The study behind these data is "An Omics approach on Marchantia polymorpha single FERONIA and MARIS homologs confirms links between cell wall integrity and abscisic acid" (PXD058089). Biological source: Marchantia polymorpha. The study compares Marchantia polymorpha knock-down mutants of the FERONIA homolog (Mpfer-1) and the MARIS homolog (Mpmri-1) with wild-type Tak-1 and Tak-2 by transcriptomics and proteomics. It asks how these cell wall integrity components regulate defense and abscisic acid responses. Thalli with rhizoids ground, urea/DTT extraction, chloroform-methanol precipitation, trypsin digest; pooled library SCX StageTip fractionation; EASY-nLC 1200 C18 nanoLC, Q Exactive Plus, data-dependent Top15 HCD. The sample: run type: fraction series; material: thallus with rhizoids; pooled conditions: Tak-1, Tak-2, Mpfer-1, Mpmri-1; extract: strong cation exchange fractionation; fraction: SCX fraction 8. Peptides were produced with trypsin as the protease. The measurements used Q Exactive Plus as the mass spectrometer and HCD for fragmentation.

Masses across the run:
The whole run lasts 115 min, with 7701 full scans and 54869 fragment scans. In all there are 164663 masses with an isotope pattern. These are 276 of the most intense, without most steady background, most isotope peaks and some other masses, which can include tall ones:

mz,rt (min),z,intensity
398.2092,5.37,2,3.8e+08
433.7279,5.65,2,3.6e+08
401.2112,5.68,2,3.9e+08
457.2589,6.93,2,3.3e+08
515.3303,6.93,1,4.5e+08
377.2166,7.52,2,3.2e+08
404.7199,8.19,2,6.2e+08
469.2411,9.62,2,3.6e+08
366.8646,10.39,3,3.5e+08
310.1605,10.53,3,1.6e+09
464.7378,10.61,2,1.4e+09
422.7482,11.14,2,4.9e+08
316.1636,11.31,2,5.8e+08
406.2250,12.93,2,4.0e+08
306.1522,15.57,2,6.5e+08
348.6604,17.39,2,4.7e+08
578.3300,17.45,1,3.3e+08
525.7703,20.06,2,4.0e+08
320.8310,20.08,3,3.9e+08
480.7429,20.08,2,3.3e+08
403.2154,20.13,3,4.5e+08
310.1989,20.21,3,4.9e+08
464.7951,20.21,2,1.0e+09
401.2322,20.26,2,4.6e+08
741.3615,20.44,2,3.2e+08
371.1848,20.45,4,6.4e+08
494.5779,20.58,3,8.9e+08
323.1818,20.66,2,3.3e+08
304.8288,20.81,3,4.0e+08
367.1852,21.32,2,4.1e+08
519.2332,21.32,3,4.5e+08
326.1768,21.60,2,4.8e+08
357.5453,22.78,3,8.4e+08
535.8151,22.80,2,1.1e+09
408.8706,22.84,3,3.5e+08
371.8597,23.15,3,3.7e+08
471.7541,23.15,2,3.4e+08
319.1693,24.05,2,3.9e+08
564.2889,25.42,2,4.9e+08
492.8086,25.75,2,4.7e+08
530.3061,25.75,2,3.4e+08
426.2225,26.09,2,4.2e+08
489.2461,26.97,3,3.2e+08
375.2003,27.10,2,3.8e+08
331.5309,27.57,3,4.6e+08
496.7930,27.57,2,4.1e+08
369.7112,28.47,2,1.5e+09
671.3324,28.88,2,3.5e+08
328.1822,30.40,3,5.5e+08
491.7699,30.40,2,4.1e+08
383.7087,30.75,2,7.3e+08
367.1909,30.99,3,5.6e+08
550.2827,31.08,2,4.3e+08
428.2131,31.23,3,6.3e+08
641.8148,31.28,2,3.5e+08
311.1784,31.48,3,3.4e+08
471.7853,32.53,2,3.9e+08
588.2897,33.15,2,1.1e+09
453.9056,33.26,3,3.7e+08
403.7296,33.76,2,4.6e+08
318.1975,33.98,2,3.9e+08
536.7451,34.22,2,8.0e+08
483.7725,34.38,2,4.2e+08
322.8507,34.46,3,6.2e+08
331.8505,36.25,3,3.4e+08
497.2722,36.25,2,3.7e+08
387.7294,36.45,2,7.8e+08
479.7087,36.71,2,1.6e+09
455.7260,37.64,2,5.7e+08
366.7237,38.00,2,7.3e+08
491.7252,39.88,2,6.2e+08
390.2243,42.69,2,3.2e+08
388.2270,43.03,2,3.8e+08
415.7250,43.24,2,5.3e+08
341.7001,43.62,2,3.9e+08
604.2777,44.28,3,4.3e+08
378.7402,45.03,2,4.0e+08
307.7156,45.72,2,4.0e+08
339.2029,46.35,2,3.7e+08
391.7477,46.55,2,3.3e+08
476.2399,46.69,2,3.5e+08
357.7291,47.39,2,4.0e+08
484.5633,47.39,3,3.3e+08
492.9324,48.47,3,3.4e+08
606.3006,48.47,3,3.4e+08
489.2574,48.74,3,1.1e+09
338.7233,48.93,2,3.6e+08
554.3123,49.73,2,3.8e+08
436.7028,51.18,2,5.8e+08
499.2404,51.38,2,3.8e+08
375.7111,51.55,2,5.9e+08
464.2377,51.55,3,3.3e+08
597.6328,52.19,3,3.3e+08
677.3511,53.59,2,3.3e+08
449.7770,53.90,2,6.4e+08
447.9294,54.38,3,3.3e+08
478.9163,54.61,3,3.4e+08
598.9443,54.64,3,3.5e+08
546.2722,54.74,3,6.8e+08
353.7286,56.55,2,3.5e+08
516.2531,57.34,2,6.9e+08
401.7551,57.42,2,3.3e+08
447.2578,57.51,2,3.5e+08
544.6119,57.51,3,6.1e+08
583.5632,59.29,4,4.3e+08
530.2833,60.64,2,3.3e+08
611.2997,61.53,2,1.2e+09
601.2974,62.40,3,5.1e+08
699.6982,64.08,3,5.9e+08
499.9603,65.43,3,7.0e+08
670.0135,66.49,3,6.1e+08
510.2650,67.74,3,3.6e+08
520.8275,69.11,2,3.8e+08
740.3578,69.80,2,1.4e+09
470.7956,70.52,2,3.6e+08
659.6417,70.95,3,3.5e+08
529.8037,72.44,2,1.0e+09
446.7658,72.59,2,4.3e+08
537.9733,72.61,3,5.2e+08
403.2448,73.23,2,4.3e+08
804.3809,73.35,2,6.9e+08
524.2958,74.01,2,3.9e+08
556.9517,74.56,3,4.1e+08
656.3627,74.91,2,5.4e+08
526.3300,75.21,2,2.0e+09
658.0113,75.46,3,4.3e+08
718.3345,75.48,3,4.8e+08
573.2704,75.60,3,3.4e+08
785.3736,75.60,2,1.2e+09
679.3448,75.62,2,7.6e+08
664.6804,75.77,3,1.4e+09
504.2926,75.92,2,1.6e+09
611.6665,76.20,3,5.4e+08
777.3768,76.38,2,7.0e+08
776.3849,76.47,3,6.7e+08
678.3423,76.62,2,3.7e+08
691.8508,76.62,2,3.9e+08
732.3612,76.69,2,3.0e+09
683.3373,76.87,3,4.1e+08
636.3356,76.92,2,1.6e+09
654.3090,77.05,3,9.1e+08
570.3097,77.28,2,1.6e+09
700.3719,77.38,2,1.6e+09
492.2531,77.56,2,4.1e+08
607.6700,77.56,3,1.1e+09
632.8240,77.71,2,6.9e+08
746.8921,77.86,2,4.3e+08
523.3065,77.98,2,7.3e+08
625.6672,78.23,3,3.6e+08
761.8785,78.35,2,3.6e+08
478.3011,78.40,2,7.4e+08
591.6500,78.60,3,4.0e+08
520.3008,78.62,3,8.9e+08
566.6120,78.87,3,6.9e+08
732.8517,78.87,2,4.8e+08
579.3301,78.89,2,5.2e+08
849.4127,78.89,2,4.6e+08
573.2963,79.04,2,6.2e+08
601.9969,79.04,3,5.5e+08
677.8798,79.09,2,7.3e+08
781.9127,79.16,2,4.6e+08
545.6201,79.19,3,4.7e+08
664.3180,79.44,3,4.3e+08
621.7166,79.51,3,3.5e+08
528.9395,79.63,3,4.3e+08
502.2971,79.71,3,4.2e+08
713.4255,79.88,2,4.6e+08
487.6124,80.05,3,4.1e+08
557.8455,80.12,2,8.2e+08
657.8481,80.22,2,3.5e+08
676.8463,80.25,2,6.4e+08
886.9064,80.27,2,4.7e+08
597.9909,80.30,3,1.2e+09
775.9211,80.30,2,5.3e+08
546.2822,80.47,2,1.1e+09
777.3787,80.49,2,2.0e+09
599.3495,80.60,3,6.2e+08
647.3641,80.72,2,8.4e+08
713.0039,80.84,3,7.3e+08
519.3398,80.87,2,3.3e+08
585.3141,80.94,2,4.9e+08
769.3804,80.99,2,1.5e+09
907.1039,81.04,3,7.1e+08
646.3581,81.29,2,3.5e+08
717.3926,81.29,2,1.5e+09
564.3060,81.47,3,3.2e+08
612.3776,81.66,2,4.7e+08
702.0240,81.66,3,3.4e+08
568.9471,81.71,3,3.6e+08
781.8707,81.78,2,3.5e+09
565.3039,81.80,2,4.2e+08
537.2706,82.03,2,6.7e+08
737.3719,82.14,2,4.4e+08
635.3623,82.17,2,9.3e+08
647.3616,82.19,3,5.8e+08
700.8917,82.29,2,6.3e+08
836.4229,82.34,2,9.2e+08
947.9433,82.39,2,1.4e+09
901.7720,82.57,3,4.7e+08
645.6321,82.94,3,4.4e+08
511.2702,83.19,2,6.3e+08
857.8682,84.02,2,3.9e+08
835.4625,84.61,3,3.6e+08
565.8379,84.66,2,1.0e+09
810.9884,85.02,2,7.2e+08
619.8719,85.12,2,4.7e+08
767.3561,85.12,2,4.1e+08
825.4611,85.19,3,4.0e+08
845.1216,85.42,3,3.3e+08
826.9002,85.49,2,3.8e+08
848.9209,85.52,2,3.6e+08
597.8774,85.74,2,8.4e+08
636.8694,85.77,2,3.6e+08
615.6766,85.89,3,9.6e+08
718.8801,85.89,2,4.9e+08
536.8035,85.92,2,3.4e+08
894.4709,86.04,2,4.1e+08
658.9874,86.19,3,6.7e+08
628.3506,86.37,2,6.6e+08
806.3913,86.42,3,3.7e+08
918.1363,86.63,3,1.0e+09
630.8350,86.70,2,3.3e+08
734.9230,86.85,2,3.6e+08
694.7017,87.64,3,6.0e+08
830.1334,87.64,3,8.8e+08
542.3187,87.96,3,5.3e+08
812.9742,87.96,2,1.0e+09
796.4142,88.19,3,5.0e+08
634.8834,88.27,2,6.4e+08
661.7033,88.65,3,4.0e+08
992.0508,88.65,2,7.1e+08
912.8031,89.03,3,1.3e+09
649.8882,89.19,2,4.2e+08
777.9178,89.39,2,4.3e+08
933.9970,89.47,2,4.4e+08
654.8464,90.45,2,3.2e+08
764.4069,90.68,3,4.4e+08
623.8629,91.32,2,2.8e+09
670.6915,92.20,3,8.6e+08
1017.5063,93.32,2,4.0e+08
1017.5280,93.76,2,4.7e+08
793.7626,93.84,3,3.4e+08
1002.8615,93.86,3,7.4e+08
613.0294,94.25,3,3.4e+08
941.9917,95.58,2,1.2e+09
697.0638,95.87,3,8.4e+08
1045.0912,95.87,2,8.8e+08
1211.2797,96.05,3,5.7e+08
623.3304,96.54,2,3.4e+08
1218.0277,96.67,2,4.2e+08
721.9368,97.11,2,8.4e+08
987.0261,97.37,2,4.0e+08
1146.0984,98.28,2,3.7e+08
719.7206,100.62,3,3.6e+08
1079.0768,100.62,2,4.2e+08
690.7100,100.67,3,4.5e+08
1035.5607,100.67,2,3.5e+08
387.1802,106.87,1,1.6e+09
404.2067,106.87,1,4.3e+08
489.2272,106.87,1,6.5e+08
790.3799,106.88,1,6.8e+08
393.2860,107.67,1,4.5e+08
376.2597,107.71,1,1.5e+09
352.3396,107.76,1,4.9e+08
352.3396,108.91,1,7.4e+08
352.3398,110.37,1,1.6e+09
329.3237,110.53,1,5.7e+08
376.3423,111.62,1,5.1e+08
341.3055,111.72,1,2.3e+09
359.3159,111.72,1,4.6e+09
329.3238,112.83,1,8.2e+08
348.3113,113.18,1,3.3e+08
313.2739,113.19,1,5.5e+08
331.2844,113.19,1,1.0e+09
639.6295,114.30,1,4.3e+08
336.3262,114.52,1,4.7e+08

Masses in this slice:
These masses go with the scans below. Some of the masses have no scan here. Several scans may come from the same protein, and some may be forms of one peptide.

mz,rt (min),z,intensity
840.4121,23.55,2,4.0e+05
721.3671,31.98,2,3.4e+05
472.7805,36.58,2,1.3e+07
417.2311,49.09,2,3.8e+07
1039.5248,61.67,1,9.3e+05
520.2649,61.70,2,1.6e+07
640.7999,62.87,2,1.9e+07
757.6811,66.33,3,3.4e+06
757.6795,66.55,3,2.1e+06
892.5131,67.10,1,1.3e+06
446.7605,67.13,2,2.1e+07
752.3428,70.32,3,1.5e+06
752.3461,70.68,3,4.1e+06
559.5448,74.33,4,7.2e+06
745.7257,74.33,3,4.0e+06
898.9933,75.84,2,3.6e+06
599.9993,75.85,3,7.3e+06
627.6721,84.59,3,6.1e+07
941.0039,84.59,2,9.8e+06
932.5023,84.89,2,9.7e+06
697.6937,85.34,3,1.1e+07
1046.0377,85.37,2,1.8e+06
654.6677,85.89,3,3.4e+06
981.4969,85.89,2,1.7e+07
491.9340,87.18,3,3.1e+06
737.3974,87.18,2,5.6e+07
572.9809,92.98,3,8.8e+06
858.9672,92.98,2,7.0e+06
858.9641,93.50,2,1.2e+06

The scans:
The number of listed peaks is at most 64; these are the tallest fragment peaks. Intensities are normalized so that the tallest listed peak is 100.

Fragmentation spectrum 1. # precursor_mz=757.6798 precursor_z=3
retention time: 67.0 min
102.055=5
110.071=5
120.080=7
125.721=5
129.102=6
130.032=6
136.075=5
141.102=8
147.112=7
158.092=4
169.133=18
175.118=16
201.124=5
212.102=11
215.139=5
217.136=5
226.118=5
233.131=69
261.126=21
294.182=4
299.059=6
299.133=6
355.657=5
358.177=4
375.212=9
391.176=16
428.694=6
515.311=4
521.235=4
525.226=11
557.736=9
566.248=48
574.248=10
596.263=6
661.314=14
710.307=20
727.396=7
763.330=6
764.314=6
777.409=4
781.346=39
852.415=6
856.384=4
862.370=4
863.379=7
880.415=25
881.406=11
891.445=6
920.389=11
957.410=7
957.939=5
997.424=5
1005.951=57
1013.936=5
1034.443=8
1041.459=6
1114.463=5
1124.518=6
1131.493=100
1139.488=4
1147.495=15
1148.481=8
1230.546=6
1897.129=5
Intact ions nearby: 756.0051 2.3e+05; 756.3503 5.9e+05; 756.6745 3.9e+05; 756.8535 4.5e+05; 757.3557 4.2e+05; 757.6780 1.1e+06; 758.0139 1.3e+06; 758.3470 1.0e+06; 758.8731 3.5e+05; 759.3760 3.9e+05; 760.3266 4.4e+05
Identified fragments: 175.118: y1, 661.314: y4, 920.389: y7, 1034.443: y8, 1131.493: y9, 566.248: y9^2, 1230.546: y10, 957.410: y18^2, 1005.951: y19^2, 261.126: b2, 358.177: b3, 856.384: b9, 1041.459: b11, 158.092: y1-NH3, 1114.463: y9-NH3, 557.736: y9-NH3^2, 997.424: y19-NH3^2, 294.182: b3-CH4SO, 233.131: a2, 212.102: internal PN, 299.133: internal PNS, 525.226: internal PPGSAD, 110.071: Imm-H, 136.075: Imm-Y
Peptide call: M(ox)LPPGSADANAVPNSGDYHWR, 90%

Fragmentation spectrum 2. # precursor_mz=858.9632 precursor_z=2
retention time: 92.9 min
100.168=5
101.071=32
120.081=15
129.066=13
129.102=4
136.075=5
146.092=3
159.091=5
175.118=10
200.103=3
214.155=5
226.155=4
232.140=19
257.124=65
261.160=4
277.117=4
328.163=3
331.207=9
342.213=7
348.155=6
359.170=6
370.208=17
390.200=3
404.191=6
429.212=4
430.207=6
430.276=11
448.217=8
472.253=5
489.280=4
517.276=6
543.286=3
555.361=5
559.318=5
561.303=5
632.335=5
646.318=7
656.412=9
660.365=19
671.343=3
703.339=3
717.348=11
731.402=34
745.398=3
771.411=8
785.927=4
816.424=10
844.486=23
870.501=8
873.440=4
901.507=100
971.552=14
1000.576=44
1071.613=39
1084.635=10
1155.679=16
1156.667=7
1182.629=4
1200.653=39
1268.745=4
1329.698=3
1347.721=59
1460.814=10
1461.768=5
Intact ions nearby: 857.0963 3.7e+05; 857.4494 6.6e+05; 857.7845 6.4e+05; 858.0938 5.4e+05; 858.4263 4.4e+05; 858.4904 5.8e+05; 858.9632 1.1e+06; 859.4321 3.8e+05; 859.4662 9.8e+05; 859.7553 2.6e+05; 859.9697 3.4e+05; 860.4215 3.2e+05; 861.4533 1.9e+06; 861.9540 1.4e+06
Identified fragments: 175.118: y1, 232.140: y2, 331.207: y3, 430.276: y4, 559.318: y5, 660.365: y6, 731.402: y7, 844.486: y8, 901.507: y9, 1000.576: y10, 1071.613: y11, 1200.653: y12, 1347.721: y13, 1460.814: y14, 129.066: b2, 257.124: b3, 370.208: b4, 517.276: b5, 646.318: b6, 717.348: b7, 816.424: b8, 873.440: b9, 785.927: y15-H2O^2, 101.071: a2, 342.213: a4, 489.280: a5, 200.103: internal AQ, 261.160: internal IF, 277.117: internal FE, 348.155: internal FEA, 390.200: internal IFE, 120.081: Imm-F
Peptide call: GAQIFEAVGLATEVVGR, 90%

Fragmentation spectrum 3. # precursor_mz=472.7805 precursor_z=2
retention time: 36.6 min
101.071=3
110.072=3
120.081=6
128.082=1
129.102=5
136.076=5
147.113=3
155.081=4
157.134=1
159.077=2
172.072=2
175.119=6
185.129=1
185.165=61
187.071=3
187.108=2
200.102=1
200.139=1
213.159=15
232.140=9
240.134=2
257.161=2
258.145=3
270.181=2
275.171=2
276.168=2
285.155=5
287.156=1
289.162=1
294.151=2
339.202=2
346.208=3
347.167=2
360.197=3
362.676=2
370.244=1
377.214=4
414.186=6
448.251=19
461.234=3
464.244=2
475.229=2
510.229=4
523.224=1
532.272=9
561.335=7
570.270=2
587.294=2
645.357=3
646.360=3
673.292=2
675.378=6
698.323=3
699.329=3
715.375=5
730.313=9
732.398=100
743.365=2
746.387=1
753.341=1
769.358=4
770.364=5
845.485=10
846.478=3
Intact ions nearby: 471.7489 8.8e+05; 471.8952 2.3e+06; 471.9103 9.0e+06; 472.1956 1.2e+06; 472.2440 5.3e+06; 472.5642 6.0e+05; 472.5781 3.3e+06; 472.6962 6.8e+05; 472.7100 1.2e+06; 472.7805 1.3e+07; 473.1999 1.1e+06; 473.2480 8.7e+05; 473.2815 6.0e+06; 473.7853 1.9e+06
Identified fragments: 175.119: y1, 276.168: y2, 377.214: y3, 448.251: y4, 561.335: y5, 675.378: y6, 732.398: y7, 845.485: y8, 213.159: b2, 270.181: b3, 715.375: y7-NH3, 185.165: a2, 157.134: internal IA-CO, 172.072: internal GN, 185.129: internal IA, 285.155: internal IGN
Peptide call: VIGNIATTR, 99%
Apparently also in the isolation window: FVHGEQALADAQK, 3+, precursor 471.91. Ions: 147.113: y1, 275.171: y2, 346.208: y3, 461.234: y4, 532.272: y5, 570.270: b5, 645.357: y6, 698.323: b6, 769.358: b7

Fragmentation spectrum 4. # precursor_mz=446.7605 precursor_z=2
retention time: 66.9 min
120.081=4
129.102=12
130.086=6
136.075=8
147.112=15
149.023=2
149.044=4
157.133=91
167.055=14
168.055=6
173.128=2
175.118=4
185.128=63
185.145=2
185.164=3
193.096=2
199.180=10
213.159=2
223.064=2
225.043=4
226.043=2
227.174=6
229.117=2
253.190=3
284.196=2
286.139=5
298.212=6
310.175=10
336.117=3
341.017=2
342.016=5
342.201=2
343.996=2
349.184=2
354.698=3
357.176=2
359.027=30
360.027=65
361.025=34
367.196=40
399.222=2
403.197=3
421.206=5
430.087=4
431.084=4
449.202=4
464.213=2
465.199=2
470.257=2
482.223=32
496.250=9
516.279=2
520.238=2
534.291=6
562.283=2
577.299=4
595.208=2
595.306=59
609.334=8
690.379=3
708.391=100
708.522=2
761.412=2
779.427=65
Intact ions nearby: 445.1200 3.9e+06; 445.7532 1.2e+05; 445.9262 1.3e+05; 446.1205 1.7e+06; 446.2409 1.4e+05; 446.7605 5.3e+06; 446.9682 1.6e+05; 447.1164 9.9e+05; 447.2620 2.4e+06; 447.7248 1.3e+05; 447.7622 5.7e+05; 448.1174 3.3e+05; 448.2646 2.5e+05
Identified fragments: 147.112: y1, 310.175: y2, 367.196: y3, 482.223: y4, 595.306: y5, 708.391: y6, 354.698: y6^2, 779.427: y7, 185.128: b2, 298.212: b3, 129.102: y1-H2O, 130.086: y1-NH3, 349.184: y3-H2O, 464.213: y4-H2O, 465.199: y4-NH3, 577.299: y5-H2O, 690.379: y6-H2O, 761.412: y7-H2O, 157.133: a2, 199.180: internal IL-CO, 227.174: internal IL, 229.117: internal LD, 286.139: internal LDG, 336.117: internal DGY, 342.201: internal ILD, 399.222: internal ILDG, 449.202: internal LDGY, 136.075: Imm-Y
Peptide call: LAILDGYK, 99%

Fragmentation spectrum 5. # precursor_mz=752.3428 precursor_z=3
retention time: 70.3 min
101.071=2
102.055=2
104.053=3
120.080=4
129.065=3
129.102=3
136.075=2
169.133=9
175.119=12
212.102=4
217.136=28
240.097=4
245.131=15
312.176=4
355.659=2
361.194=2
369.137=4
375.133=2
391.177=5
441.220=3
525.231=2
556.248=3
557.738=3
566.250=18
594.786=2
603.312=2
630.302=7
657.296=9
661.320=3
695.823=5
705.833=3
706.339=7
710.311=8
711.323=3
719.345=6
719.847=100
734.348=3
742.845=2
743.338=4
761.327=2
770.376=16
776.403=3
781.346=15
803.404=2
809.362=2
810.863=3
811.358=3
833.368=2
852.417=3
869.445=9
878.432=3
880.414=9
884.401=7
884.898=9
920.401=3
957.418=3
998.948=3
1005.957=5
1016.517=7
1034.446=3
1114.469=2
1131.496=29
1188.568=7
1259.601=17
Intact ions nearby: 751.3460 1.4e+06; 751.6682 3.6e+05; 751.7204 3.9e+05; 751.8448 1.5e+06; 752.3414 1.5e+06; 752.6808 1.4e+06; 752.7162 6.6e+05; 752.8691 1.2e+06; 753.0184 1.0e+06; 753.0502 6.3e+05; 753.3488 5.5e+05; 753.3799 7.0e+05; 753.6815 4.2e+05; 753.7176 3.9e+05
Compared with scan 1, this peptide measures about 16.01 Da lighter. The peaks in common include scan 1's y1, y4, y7, y8, y9, y9^2 and y19^2.
Identified fragments: 175.119: y1, 361.194: y2, 661.320: y4, 833.368: y6, 920.401: y7, 1034.446: y8, 1131.496: y9, 566.250: y9^2, 1005.957: y19^2, 245.131: b2, 1114.469: y9-NH3, 557.738: y9-NH3^2, 217.136: a2, 525.231: internal PPGSAD, 104.053: Imm-M, 136.075: Imm-Y
Peptide call: MLPPGSADANAVPNSGDYHWR, 90%

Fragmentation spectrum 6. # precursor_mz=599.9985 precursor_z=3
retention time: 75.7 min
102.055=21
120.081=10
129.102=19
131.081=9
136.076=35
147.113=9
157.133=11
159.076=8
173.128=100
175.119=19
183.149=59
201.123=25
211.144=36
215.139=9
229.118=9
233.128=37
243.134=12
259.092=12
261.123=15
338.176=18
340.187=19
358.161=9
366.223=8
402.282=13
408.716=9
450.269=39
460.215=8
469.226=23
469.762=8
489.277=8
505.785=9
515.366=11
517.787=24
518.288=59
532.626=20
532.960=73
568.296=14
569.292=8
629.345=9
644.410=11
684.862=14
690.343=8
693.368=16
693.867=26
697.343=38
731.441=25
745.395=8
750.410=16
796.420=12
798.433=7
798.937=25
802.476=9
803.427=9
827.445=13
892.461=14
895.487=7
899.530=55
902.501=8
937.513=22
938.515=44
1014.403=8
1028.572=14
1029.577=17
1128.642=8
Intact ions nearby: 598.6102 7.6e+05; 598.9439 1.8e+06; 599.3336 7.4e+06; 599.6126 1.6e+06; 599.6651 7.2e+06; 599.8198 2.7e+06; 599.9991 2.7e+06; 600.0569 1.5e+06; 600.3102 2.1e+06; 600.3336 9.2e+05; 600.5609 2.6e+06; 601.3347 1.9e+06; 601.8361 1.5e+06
Identified fragments: 175.119: y1, 402.282: y3, 515.366: y4, 644.410: y5, 731.441: y6, 366.223: y6^2, 802.476: y7, 899.530: y8, 450.269: y8^2, 1028.572: y9, 693.368: y12^2, 798.433: y14^2, 532.626: y14^3, 201.123: b2, 505.785: y9-H2O^2, 750.410: b7-H2O, 173.128: a2, 340.187: internal PLE, 358.161: internal EEV, 469.226: internal PLEE, 568.296: internal PLEEV, 697.343: internal PLEEVE, 102.055: Imm-E, 532.960: y14^3 13C, 693.867: y12^2 13C, 798.937: y14^2 13C, 1029.577: y9 13C
Peptide call: SIPLEEVEPASEIVKR at M+2, 99%

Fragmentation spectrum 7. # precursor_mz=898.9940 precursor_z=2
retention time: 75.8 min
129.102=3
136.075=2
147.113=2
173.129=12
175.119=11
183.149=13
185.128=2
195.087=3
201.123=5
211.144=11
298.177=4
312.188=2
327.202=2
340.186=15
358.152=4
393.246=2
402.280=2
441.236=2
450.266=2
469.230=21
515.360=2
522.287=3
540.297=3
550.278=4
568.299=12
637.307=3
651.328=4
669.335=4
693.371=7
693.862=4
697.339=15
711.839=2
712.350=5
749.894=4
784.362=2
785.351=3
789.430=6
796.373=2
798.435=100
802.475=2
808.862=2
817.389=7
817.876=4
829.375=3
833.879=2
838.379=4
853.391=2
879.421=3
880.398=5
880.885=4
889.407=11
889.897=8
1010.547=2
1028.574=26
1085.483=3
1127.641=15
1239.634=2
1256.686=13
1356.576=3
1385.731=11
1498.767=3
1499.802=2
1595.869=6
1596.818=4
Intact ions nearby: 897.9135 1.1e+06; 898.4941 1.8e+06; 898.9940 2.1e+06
Identified fragments: 175.119: y1, 402.280: y3, 515.360: y4, 802.475: y7, 450.266: y8^2, 1028.574: y9, 1127.641: y10, 1256.686: y11, 1385.731: y12, 693.371: y12^2, 1595.869: y14, 798.435: y14^2, 201.123: b2, 298.177: b3, 540.297: b5, 669.335: b6, 1010.547: y9-H2O, 1239.634: y11-NH3, 789.430: y14-H2O^2, 393.246: b4-H2O, 522.287: b5-H2O, 651.328: b6-H2O, 173.129: a2, 183.149: internal IP-CO, 211.144: internal IP, 340.186: internal PLE, 469.230: internal PLEE, 568.299: internal PLEEV, 697.339: internal PLEEVE
Peptide call: SIPLEEVEPASEIVKR at M+1, 99%

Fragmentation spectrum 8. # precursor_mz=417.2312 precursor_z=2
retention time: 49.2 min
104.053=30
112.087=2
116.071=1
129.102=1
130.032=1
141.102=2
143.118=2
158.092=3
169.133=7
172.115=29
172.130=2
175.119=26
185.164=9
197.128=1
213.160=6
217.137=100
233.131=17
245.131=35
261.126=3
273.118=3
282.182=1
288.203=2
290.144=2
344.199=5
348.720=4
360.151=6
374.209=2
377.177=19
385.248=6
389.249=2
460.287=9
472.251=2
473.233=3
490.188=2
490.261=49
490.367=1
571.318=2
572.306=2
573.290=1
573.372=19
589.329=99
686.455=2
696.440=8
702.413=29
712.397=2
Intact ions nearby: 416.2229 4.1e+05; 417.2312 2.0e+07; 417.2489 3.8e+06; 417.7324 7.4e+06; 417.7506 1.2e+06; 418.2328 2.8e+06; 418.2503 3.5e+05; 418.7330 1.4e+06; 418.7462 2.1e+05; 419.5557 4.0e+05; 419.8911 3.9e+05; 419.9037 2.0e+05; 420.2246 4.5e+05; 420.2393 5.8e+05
Identified fragments: 175.119: y1, 290.144: y2, 377.177: y3, 490.261: y4, 589.329: y5, 702.413: y6, 245.131: b2, 344.199: b3, 158.092: y1-NH3, 273.118: y2-NH3, 360.151: y3-NH3, 472.251: y4-H2O, 473.233: y4-NH3, 571.318: y5-H2O, 572.306: y5-NH3, 217.137: a2, 185.164: internal LV-CO, 213.160: internal LV, 104.053: Imm-M, 112.087: Imm-R-NH3
Peptide call: MLVLSDR, 99%
Apparently also in the isolation window: M(ox)ILATLR, 2+, precursor 417.25. Ions: 261.126: b2, 288.203: y2, 374.209: b3, 389.249: y3, 460.287: y4, 573.372: y5, 686.455: y6

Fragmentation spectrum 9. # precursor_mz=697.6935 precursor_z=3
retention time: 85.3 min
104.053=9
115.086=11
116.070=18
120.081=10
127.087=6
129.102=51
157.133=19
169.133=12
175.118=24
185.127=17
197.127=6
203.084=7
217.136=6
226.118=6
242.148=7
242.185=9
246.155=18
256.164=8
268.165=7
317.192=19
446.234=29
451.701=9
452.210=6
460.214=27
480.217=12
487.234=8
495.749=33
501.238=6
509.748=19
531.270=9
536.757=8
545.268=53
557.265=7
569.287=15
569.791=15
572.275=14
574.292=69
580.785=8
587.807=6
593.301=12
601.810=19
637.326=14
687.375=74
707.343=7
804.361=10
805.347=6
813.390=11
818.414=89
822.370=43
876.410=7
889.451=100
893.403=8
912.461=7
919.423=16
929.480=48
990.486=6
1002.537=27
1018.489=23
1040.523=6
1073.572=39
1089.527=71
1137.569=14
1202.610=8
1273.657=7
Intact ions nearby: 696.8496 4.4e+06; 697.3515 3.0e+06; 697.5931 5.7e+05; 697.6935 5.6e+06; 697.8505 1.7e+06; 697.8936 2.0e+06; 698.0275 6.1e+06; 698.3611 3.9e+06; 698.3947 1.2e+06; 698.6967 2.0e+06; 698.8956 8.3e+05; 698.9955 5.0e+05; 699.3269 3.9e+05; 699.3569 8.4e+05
Identified fragments: 175.118: y1, 246.155: y2, 317.192: y3, 446.234: y4, 574.292: y5, 687.375: y6, 818.414: y7, 889.451: y8, 1002.537: y9, 1073.572: y10, 480.217: b5, 593.301: b6, 707.343: b7, 822.370: b8, 919.423: b9, 460.214: b9^2, 1018.489: b10, 509.748: b10^2, 1089.527: b11, 545.268: b11^2, 1202.610: b12, 601.810: b12^2, 1273.657: b13, 637.326: b13^2, 557.265: y5-NH3, 804.361: b8-H2O, 805.347: b8-NH3, 451.701: b9-NH3^2, 501.238: b10-NH3^2, 536.757: b11-NH3^2, 157.133: internal AI-CO, 169.133: internal PV-CO, 185.127: internal AI, 197.127: internal PV, 203.084: internal AM, 242.148: internal LQ, 256.164: internal AIA, 268.165: internal PVA, 104.053: Imm-M
Peptide call: GGEVHLNDPVAIAMLQEAAR, 99%

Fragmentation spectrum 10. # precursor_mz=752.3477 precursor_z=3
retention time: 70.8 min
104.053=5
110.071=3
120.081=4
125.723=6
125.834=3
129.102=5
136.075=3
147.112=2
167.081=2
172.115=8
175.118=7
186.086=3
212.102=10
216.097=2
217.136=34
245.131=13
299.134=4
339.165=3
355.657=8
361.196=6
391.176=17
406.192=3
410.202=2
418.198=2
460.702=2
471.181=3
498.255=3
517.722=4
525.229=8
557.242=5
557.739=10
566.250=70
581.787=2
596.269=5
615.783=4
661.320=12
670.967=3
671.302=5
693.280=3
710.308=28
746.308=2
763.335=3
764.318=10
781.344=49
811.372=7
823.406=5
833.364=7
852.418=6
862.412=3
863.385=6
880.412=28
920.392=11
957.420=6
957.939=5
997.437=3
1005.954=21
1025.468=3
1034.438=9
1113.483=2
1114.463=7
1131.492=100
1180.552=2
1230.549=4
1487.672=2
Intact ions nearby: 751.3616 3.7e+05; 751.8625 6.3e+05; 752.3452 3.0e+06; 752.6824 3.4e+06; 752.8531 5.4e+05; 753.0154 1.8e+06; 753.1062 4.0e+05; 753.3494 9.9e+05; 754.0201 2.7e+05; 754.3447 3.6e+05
Same precursor as scan 5. Shared peaks include that scan's y2, y4, y6, y7, y8, y9, y9^2 and y19^2.
Identified fragments: 175.118: y1, 361.196: y2, 498.255: y3, 661.320: y4, 833.364: y6, 920.392: y7, 460.702: y7^2, 1034.438: y8, 517.722: y8^2, 1131.492: y9, 566.250: y9^2, 1230.549: y10, 615.783: y10^2, 957.420: y18^2, 1005.954: y19^2, 670.967: y19^3, 245.131: b2, 1025.468: b11, 1113.483: y9-H2O, 1114.463: y9-NH3, 557.242: y9-H2O^2, 557.739: y9-NH3^2, 997.437: y19-NH3^2, 217.136: a2, 186.086: internal AN, 212.102: internal PN, 216.097: internal GSA, 299.134: internal PNS, 339.165: internal PPGS, 410.202: internal PPGSA, 471.181: internal PNSGD, 525.229: internal PPGSAD, 104.053: Imm-M, 110.071: Imm-H, 136.075: Imm-Y, 671.302: y19^3 13C
Peptide call: MLPPGSADANAVPNSGDYHWR, 99%

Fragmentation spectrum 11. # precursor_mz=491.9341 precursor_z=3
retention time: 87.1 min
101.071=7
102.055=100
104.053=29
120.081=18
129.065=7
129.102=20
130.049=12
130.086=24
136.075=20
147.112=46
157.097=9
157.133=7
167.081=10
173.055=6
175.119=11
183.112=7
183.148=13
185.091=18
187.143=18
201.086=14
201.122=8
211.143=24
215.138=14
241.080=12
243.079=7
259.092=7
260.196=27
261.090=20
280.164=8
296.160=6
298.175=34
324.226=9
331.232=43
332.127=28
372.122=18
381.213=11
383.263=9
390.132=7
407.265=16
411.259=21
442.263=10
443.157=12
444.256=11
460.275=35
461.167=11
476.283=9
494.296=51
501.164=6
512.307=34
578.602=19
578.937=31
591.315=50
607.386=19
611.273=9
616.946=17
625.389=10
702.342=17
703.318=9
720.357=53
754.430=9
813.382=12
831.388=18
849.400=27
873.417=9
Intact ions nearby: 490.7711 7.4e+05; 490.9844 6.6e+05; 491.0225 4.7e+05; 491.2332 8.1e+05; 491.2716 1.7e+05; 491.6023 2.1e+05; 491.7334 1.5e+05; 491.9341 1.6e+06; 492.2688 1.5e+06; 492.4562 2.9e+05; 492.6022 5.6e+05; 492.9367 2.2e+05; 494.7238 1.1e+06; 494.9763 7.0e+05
Identified fragments: 147.112: y1, 260.196: y2, 331.232: y3, 460.275: y4, 591.315: y5, 296.160: y5^2, 720.357: y6, 849.400: y7, 185.091: b2, 298.175: b3, 411.259: b4, 512.307: b5, 625.389: b6, 754.430: b7, 129.102: y1-H2O, 130.086: y1-NH3, 442.263: y4-H2O, 702.342: y6-H2O, 831.388: y7-H2O, 167.081: b2-H2O, 280.164: b3-H2O, 494.296: b5-H2O, 157.097: a2, 383.263: a4, 183.148: internal PL-CO, 187.143: internal LT-CO, 201.086: internal EA, 211.143: internal PL, 215.138: internal LT, 241.080: internal EE-H2O, 243.079: internal EM-H2O, 259.092: internal EE, 261.090: internal EM, 324.226: internal PLL, 332.127: internal MEA, 372.122: internal EEM-H2O, 390.132: internal EEM, 461.167: internal EMEA, 102.055: Imm-E, 104.053: Imm-M
Peptide call: SPLLTLEEMEAIK, 98%

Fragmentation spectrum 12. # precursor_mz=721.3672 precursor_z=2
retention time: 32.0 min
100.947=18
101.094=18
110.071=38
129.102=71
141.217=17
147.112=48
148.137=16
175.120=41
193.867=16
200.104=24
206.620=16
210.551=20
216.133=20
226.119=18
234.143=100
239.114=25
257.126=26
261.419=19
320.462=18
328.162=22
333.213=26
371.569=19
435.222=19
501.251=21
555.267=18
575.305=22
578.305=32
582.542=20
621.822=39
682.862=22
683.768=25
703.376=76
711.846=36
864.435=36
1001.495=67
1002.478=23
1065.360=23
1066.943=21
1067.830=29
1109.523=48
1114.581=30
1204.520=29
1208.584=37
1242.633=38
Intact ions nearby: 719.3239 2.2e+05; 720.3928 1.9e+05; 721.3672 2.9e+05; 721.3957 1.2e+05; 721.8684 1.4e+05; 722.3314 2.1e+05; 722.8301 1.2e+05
Identified fragments: 147.112: y1, 234.143: y2, 333.213: y3, 864.435: y8, 1001.495: y9, 501.251: y9^2, 1114.581: y10, 1242.633: y12, 621.822: y12^2, 200.104: b2, 257.126: b3, 328.162: b4, 578.305: b6, 1109.523: b11, 555.267: b11^2, 1208.584: b12, 129.102: y1-H2O, 216.133: y2-H2O, 239.114: b3-H2O, 110.071: Imm-H
Peptide call: AQGALHSSDELVSK, 99%

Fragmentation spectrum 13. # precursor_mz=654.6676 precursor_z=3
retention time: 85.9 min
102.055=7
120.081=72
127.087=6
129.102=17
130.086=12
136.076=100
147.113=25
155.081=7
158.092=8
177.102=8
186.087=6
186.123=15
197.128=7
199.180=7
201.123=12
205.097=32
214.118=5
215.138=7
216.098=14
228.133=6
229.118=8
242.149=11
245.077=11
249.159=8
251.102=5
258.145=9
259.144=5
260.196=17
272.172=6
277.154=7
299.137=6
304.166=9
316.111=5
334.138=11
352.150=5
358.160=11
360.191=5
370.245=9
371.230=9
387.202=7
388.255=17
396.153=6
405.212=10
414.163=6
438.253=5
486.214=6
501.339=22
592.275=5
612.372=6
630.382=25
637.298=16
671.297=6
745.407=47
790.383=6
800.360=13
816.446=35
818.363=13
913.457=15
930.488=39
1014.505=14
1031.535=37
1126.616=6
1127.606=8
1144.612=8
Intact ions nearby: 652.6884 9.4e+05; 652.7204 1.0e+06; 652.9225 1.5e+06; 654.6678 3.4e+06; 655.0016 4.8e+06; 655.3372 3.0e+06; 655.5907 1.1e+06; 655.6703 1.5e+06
Identified fragments: 147.113: y1, 260.196: y2, 388.255: y3, 501.339: y4, 630.382: y5, 745.407: y6, 816.446: y7, 930.488: y8, 1031.535: y9, 1144.612: y10, 205.097: b2, 304.166: b3, 405.212: b4, 818.363: b7, 129.102: y1-H2O, 130.086: y1-NH3, 370.245: y3-H2O, 371.230: y3-NH3, 612.372: y5-H2O, 1126.616: y10-H2O, 387.202: b4-H2O, 637.298: b6-H2O, 800.360: b7-H2O, 177.102: a2, 158.092: internal NA-CO, 186.087: internal NA, 197.128: internal LT-H2O, 201.123: internal VT, 215.138: internal LT, 216.098: internal TN, 242.149: internal LQ, 245.077: internal DE, 249.159: internal YL-CO, 251.102: internal SY, 258.145: internal GVT, 277.154: internal YL, 316.111: internal ADE, 334.138: internal TSY-H2O, 352.150: internal TSY, 358.160: internal DEL, 396.153: internal SYY-H2O, 414.163: internal SYY, 102.055: Imm-E, 120.081: Imm-F, 136.076: Imm-Y
Peptide call: FGVTSYYLTNADELQIK, 99%

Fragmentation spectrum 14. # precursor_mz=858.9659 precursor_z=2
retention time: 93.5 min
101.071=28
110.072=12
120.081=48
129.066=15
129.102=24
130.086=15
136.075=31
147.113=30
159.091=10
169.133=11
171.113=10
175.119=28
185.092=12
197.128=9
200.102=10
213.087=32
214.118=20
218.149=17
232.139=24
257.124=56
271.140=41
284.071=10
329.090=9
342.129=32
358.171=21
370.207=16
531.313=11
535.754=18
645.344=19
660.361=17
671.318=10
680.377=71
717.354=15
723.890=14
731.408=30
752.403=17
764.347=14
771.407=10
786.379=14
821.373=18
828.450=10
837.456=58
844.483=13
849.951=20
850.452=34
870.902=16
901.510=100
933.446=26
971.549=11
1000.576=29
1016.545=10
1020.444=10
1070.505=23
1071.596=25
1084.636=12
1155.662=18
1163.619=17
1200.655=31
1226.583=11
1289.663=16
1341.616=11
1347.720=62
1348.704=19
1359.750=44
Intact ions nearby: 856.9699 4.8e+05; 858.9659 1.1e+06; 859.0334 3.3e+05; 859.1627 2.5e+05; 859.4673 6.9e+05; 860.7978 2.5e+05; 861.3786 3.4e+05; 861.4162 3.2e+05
The same precursor as scan 2. The peaks in common include that scan's y6, y7, y8, y9, y10, y11, y12 and y13.
Identified fragments: 175.119: y1, 232.139: y2, 660.361: y6, 731.408: y7, 844.483: y8, 901.510: y9, 1000.576: y10, 1071.596: y11, 1200.655: y12, 1347.720: y13, 129.066: b2, 257.124: b3, 370.207: b4, 717.354: b7, 101.071: a2, 849.951: p-H2O^2, 850.452: p-NH3^2, 171.113: internal AV, 200.102: internal AQ, 120.081: Imm-F
Peptide call: GAQIFEAVGLATEVVGR, 99%

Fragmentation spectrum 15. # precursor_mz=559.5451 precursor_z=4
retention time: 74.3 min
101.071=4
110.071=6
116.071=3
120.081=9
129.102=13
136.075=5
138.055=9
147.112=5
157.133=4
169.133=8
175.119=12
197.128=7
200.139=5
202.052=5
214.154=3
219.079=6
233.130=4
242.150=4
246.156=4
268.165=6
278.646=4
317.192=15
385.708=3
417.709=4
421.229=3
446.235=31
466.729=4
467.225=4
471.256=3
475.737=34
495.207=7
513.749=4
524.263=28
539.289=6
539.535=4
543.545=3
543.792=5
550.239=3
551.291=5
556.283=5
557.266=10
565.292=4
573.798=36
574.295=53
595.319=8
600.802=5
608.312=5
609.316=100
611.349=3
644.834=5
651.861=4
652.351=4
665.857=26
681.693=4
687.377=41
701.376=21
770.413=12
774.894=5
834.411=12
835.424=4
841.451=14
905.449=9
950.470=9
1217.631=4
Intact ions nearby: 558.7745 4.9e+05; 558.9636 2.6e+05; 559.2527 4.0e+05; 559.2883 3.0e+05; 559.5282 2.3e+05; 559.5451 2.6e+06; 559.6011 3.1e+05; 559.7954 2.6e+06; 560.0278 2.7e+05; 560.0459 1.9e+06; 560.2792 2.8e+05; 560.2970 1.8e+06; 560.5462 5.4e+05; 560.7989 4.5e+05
Compared with scan 9, this peptide measures about 144.09 Da heavier. Shared peaks include that scan's y1, y2, y3, y4, y5 and y6.
Identified fragments: 175.119: y1, 246.156: y2, 317.192: y3, 446.235: y4, 574.295: y5, 687.377: y6, 834.411: y7, 417.709: y7^2, 905.449: y8, 471.256: b5, 608.312: b6, 950.470: b9, 475.737: b9^2, 524.263: b10^2, 573.798: b11^2, 1217.631: b12, 609.316: b12^2, 665.857: b13^2, 701.376: b14^2, 774.894: b15^2, 556.283: y5-H2O, 557.266: y5-NH3, 278.646: y5-H2O^2, 770.413: y7-CH4SO, 385.708: y7-CH4SO^2, 841.451: y8-CH4SO, 466.729: b9-H2O^2, 467.225: b9-NH3^2, 600.802: b12-NH3^2, 543.545: p-CH4SO^4, 169.133: internal PV-CO, 197.128: internal PV, 214.154: internal LQ-CO, 219.079: internal AM(ox), 242.150: internal LQ, 268.165: internal PVA, 101.071: Imm-Q, 110.071: Imm-H, 543.792: p-CH4SO^4 13C
Peptide call: KGGEVHLNDPVAIAM(ox)LQEAAR, 99%

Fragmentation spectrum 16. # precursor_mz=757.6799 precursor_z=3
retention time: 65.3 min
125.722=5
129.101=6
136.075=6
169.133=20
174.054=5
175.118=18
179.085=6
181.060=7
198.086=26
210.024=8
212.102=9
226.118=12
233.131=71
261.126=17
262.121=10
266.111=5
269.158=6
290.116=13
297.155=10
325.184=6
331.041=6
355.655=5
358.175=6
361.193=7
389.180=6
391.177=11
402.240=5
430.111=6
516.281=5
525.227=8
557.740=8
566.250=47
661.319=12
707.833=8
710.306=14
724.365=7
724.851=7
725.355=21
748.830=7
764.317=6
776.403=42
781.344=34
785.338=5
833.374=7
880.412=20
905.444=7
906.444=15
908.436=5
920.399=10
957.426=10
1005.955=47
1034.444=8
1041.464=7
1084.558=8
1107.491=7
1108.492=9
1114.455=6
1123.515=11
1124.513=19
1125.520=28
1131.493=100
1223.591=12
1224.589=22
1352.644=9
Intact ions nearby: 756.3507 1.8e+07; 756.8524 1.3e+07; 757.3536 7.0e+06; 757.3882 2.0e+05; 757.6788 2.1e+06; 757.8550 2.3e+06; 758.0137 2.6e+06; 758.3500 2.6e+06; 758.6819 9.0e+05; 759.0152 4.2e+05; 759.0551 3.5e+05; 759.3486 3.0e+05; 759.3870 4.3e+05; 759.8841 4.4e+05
The same precursor as scan 1, but 2 min earlier. The peaks in common include that scan's y1, y4, y7, y8, y9, y9^2, y18^2 and y19^2.
Identified fragments: 175.118: y1, 361.193: y2, 661.319: y4, 833.374: y6, 920.399: y7, 1034.444: y8, 1131.493: y9, 566.250: y9^2, 957.426: y18^2, 1005.955: y19^2, 261.126: b2, 358.175: b3, 785.338: b8, 1041.464: b11, 1114.455: y9-NH3, 557.740: y9-NH3^2, 1123.515: b12-NH3, 233.131: a2, 212.102: internal PN, 525.227: internal PPGSAD, 136.075: Imm-Y
Peptide call: M(ox)LPPGSADANAVPNSGDYHWR, 99%

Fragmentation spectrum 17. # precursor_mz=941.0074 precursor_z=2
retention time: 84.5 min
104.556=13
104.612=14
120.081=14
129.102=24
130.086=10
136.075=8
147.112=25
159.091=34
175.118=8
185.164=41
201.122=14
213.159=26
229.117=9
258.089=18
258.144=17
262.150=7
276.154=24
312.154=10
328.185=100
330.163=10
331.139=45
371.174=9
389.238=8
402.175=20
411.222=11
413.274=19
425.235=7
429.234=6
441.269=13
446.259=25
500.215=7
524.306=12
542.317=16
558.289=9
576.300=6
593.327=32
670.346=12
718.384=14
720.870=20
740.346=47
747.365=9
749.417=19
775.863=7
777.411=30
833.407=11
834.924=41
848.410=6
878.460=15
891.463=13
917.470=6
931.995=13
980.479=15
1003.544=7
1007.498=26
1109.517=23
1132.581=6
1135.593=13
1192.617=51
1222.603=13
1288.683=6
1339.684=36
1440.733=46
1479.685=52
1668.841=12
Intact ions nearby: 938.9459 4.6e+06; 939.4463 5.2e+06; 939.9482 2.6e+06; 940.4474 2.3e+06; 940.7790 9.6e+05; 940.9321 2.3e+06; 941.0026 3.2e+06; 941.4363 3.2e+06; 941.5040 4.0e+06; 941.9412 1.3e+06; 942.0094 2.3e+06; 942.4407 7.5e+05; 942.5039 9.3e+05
Identified fragments: 147.112: y1, 276.154: y2, 389.238: y3, 446.259: y4, 593.327: y5, 749.417: y7, 878.460: y8, 1007.498: y9, 1135.593: y10, 1192.617: y11, 1339.684: y12, 670.346: y12^2, 1440.733: y13, 720.870: y13^2, 777.411: y14^2, 1668.841: y15, 834.924: y15^2, 891.463: y16^2, 213.159: b2, 328.185: b3, 441.269: b4, 542.317: b5, 1003.544: b9, 1132.581: b10, 1288.683: b12, 129.102: y1-H2O, 130.086: y1-NH3, 258.144: y2-H2O, 429.234: y4-NH3, 576.300: y5-NH3, 524.306: b5-H2O, 185.164: a2, 413.274: a4, 931.995: p-H2O^2, 201.122: internal ID-CO, 229.117: internal ID, 312.154: internal DIT-H2O, 330.163: internal DIT, 120.081: Imm-F
Peptide call: VIDITFGKEEGVFGLEK, 99%

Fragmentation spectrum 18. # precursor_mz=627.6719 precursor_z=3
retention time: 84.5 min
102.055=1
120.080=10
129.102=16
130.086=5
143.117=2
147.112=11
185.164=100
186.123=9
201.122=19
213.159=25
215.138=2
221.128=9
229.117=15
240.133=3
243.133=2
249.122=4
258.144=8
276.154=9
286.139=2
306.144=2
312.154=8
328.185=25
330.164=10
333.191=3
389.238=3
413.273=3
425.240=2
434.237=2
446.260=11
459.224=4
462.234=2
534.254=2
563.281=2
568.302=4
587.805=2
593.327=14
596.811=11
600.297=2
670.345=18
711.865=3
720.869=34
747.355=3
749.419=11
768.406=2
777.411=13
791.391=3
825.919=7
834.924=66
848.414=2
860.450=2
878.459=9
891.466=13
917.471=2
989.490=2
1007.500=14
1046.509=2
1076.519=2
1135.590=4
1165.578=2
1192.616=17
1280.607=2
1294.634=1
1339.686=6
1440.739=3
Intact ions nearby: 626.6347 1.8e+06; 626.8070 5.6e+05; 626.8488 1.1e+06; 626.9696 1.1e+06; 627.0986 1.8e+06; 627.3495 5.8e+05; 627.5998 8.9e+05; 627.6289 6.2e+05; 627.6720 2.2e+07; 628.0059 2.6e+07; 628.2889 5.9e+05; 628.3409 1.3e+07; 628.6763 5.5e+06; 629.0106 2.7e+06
The same neutral mass as scan 17, in a different charge state and at about the same time. The peaks in common include scan 17's y11, y12, y12^2, y13, y13^2, y14^2, y15^2 and y16^2.
Identified fragments: 147.112: y1, 276.154: y2, 389.238: y3, 446.260: y4, 593.327: y5, 749.419: y7, 878.459: y8, 1007.500: y9, 1135.590: y10, 568.302: y10^2, 1192.616: y11, 596.811: y11^2, 1339.686: y12, 670.345: y12^2, 1440.739: y13, 720.869: y13^2, 777.411: y14^2, 834.924: y15^2, 891.466: y16^2, 213.159: b2, 328.185: b3, 129.102: y1-H2O, 130.086: y1-NH3, 258.144: y2-H2O, 860.450: y8-H2O, 989.490: y9-H2O, 587.805: y11-H2O^2, 711.865: y13-H2O^2, 768.406: y14-H2O^2, 825.919: y15-H2O^2, 185.164: a2, 186.123: internal GK, 201.122: internal ID-CO, 215.138: internal IT, 221.128: internal TF-CO, 229.117: internal ID, 243.133: internal LE, 249.122: internal TF, 286.139: internal EGV, 306.144: internal TFG, 312.154: internal DIT-H2O, 330.164: internal DIT, 333.191: internal FGK, 434.237: internal TFGK, 462.234: internal FGKE, 102.055: Imm-E, 120.080: Imm-F
Peptide call: VIDITFGKEEGVFGLEK, 99%

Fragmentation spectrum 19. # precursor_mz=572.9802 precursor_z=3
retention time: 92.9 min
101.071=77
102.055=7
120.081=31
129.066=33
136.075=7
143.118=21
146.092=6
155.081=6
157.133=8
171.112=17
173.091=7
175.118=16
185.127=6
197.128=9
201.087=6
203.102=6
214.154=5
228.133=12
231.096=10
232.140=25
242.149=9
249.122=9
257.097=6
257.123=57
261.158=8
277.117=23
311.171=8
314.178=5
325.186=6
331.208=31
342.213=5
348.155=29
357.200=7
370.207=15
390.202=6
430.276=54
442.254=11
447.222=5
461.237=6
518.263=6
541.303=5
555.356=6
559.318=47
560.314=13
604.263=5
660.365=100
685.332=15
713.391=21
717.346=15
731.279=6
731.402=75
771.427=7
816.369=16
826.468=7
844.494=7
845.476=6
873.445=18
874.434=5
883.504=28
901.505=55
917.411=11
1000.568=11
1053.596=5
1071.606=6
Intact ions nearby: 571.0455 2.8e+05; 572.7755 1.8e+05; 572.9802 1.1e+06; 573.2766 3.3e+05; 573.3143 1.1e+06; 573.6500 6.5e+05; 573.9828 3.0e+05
The same neutral mass as scan 14, at another charge. Recurring here: that scan's y1, y2, y6, y7, y8, y9, y10 and y11.
Identified fragments: 175.118: y1, 232.140: y2, 331.208: y3, 430.276: y4, 559.318: y5, 660.365: y6, 731.402: y7, 844.494: y8, 901.505: y9, 1000.568: y10, 1071.606: y11, 129.066: b2, 257.123: b3, 370.207: b4, 873.445: b9, 314.178: y3-NH3, 541.303: y5-H2O, 713.391: y7-H2O, 357.200: y7-H2O^2, 826.468: y8-H2O, 883.504: y9-H2O, 442.254: y9-H2O^2, 1053.596: y11-H2O, 101.071: a2, 342.213: a4, 143.118: internal AV-CO, 155.081: internal AT-H2O, 157.133: internal LA-CO, 171.112: internal AV, 173.091: internal AT, 185.127: internal LA, 201.087: internal EA, 203.102: internal TE-CO, 214.154: internal QI-CO, 228.133: internal AVG, 231.096: internal TE, 242.149: internal QI, 249.122: internal FE-CO, 261.158: internal IF, 277.117: internal FE, 348.155: internal FEA, 390.202: internal IFE, 447.222: internal FEAV, 461.237: internal IFEA, 102.055: Imm-E, 120.081: Imm-F
Peptide call: GAQIFEAVGLATEVVGR, 99%

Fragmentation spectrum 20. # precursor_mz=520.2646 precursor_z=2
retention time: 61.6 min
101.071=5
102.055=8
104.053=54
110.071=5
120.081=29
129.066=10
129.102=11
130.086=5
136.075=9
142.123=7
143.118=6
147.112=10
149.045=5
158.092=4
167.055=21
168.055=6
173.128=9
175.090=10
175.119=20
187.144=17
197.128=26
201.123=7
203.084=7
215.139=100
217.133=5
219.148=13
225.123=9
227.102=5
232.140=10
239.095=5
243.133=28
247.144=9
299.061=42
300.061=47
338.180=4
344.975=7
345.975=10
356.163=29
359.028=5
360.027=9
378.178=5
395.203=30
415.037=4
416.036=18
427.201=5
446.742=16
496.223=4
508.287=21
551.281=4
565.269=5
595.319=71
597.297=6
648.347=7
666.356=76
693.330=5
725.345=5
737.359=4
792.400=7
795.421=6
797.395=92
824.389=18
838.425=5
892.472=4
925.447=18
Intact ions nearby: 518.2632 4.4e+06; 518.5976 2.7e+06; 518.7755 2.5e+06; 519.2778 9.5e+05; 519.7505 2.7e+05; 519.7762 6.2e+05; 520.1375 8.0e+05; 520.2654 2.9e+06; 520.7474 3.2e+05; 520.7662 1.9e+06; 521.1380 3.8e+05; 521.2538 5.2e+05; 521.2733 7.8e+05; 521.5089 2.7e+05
Identified fragments: 175.119: y1, 338.180: y2, 395.203: y3, 508.287: y4, 595.319: y5, 666.356: y6, 797.395: y7, 243.133: b2, 158.092: y1-NH3, 378.178: y3-NH3, 648.347: y6-H2O, 892.472: y8-H2O, 446.742: y8-H2O^2, 225.123: b2-H2O, 356.163: b3-H2O, 427.201: b4-H2O, 102.055: a1, 215.139: a2, 173.128: internal SL-CO, 175.090: internal MA-CO, 201.123: internal SL, 203.084: internal MA, 104.053: Imm-M, 136.075: Imm-Y
Peptide call: EIMASLGYR, 99%

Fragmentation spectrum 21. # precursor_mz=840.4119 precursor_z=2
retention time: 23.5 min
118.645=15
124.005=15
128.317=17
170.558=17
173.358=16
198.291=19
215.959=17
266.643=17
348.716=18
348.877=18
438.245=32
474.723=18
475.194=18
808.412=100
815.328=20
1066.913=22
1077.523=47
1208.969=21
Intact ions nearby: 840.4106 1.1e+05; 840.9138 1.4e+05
Identified fragments: 438.245: y4, 1077.523: y11, 475.194: b5, 808.412: p-CH4SO^2
Peptide call: M(ox)AQGAKPGEGGELPGHK, 60%

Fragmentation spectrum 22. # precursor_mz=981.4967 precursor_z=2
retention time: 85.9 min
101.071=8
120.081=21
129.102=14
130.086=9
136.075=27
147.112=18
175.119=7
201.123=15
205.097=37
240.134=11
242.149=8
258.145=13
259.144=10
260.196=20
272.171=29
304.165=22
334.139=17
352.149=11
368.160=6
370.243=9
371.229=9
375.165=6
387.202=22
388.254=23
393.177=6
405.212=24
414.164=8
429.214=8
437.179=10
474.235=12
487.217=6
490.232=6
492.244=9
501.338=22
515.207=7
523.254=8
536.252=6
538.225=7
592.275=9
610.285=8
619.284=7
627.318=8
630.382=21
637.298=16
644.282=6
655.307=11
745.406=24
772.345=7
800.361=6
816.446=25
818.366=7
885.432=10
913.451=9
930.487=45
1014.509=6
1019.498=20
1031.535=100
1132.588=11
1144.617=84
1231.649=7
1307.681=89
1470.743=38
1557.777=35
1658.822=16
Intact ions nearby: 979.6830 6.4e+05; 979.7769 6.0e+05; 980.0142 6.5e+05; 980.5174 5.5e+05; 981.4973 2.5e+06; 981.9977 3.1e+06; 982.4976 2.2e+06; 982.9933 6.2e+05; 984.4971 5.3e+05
The same neutral mass as scan 13, in a different charge state and at about the same time. Shared peaks include that scan's y3, y4, y5, y6, y7, y8, y9 and y10.
Identified fragments: 147.112: y1, 260.196: y2, 388.254: y3, 501.338: y4, 630.382: y5, 745.406: y6, 816.446: y7, 930.487: y8, 1031.535: y9, 1144.617: y10, 1307.681: y11, 1470.743: y12, 1557.777: y13, 1658.822: y14, 205.097: b2, 304.165: b3, 405.212: b4, 492.244: b5, 655.307: b6, 818.366: b7, 129.102: y1-H2O, 130.086: y1-NH3, 370.243: y3-H2O, 371.229: y3-NH3, 387.202: b4-H2O, 474.235: b5-H2O, 637.298: b6-H2O, 800.361: b7-H2O, 913.451: b8-H2O, 201.123: internal VT, 240.134: internal GVT-H2O, 242.149: internal LQ, 258.145: internal GVT, 334.139: internal TSY-H2O, 352.149: internal TSY, 414.164: internal SYY, 101.071: Imm-Q, 120.081: Imm-F, 136.075: Imm-Y
Peptide call: FGVTSYYLTNADELQIK, 99%

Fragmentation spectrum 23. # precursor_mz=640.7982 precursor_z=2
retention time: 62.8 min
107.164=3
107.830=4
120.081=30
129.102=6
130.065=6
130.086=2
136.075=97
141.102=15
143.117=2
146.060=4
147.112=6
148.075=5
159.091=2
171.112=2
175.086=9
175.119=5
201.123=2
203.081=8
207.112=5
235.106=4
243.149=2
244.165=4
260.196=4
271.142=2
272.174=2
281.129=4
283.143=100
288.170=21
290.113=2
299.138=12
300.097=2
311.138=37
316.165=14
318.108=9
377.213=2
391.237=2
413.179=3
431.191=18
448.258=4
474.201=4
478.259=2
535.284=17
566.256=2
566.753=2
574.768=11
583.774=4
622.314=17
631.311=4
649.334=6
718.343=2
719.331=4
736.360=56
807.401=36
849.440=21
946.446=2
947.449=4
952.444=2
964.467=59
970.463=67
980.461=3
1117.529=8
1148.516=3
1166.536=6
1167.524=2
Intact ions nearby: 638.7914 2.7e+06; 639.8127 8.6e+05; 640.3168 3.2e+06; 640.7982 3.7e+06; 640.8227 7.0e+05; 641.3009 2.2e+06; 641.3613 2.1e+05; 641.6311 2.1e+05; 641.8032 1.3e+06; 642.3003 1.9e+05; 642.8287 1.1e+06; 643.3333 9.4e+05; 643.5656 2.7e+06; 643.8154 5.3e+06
Identified fragments: 147.112: y1, 260.196: y2, 391.237: y3, 448.258: y4, 535.284: y5, 649.334: y6, 736.360: y7, 807.401: y8, 970.463: y9, 1117.529: y10, 311.138: b2, 474.201: b3, 129.102: y1-H2O, 130.086: y1-NH3, 316.165: y6-H2O^2, 719.331: y7-NH3, 952.444: y9-H2O, 283.143: a2, 207.112: internal YA-CO, 235.106: internal YA, 120.081: Imm-F, 136.075: Imm-Y
Peptide call: YFYASNSGMLK, 90%

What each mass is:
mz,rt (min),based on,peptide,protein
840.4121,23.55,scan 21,M(ox)AQGAKPGEGGELPGHK (uncertain),"glutamate synthase (NADH) (A0AAF6AU64), if the peptide is right"
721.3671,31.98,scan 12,AQGALHSSDELVSK,glutamate synthase (NADH) (A0AAF6AU64)
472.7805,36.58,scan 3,VIGNIATTR,glutamate synthase (NADH) (A0AAF6AU64)
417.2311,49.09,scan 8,MLVLSDR,glutamate synthase (NADH) (A0AAF6AU64)
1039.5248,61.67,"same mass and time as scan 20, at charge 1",EIMASLGYR,glutamate synthase (NADH) (A0AAF6AU64)
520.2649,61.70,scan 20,EIMASLGYR,glutamate synthase (NADH) (A0AAF6AU64)
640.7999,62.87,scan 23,YFYASNSGMLK,glutamate synthase (NADH) (A0AAF6AU64)
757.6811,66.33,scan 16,M(ox)LPPGSADANAVPNSGDYHWR,glutamate synthase (NADH) (A0AAF6AU64)
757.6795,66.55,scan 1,M(ox)LPPGSADANAVPNSGDYHWR,glutamate synthase (NADH) (A0AAF6AU64)
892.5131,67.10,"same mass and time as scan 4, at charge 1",LAILDGYK,glutamate synthase (NADH) (A0AAF6AU64)
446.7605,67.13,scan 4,LAILDGYK,glutamate synthase (NADH) (A0AAF6AU64)
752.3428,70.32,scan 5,MLPPGSADANAVPNSGDYHWR,glutamate synthase (NADH) (A0AAF6AU64)
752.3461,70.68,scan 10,MLPPGSADANAVPNSGDYHWR,glutamate synthase (NADH) (A0AAF6AU64)
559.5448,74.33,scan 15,KGGEVHLNDPVAIAM(ox)LQEAAR,glutamate synthase (NADH) (A0AAF6AU64)
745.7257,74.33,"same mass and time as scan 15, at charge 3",KGGEVHLNDPVAIAM(ox)LQEAAR,glutamate synthase (NADH) (A0AAF6AU64)
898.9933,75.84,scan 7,SIPLEEVEPASEIVKR at M+1,glutamate synthase (NADH) (A0AAF6AU64)
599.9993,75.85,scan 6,SIPLEEVEPASEIVKR at M+2,glutamate synthase (NADH) (A0AAF6AU64)
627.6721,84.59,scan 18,VIDITFGKEEGVFGLEK,glutamate synthase (NADH) (A0AAF6AU64)
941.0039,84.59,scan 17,VIDITFGKEEGVFGLEK,glutamate synthase (NADH) (A0AAF6AU64)
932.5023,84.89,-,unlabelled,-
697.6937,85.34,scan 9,GGEVHLNDPVAIAMLQEAAR,glutamate synthase (NADH) (A0AAF6AU64)
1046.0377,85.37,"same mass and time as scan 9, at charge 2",GGEVHLNDPVAIAMLQEAAR,glutamate synthase (NADH) (A0AAF6AU64)
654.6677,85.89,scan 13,FGVTSYYLTNADELQIK,glutamate synthase (NADH) (A0AAF6AU64)
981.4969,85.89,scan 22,FGVTSYYLTNADELQIK,glutamate synthase (NADH) (A0AAF6AU64)
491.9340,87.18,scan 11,SPLLTLEEMEAIK,glutamate synthase (NADH) (A0AAF6AU64)
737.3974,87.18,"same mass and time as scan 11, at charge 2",SPLLTLEEMEAIK,glutamate synthase (NADH) (A0AAF6AU64)
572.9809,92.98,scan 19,GAQIFEAVGLATEVVGR,glutamate synthase (NADH) (A0AAF6AU64)
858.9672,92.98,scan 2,GAQIFEAVGLATEVVGR,glutamate synthase (NADH) (A0AAF6AU64)
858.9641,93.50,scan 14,GAQIFEAVGLATEVVGR,glutamate synthase (NADH) (A0AAF6AU64)

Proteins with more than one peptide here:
- Scans 1, 2, 3, 4, 5, 6, 7, 8, 9, 10, 11, 12, 13, 14, 15, 16, 17, 18, 19, 20, 22 and 23: 14 peptides of glutamate synthase (NADH) (Mp_1g25420, A0AAF6AU64). These scans cover residues 714-726, 737-753, 764-778, 857-881, 896-912, 945-986, 1022-1037, 1102-1118, 1136-1144 and 1335-1343 of its 2331 residues. Scan 21 may belong here too.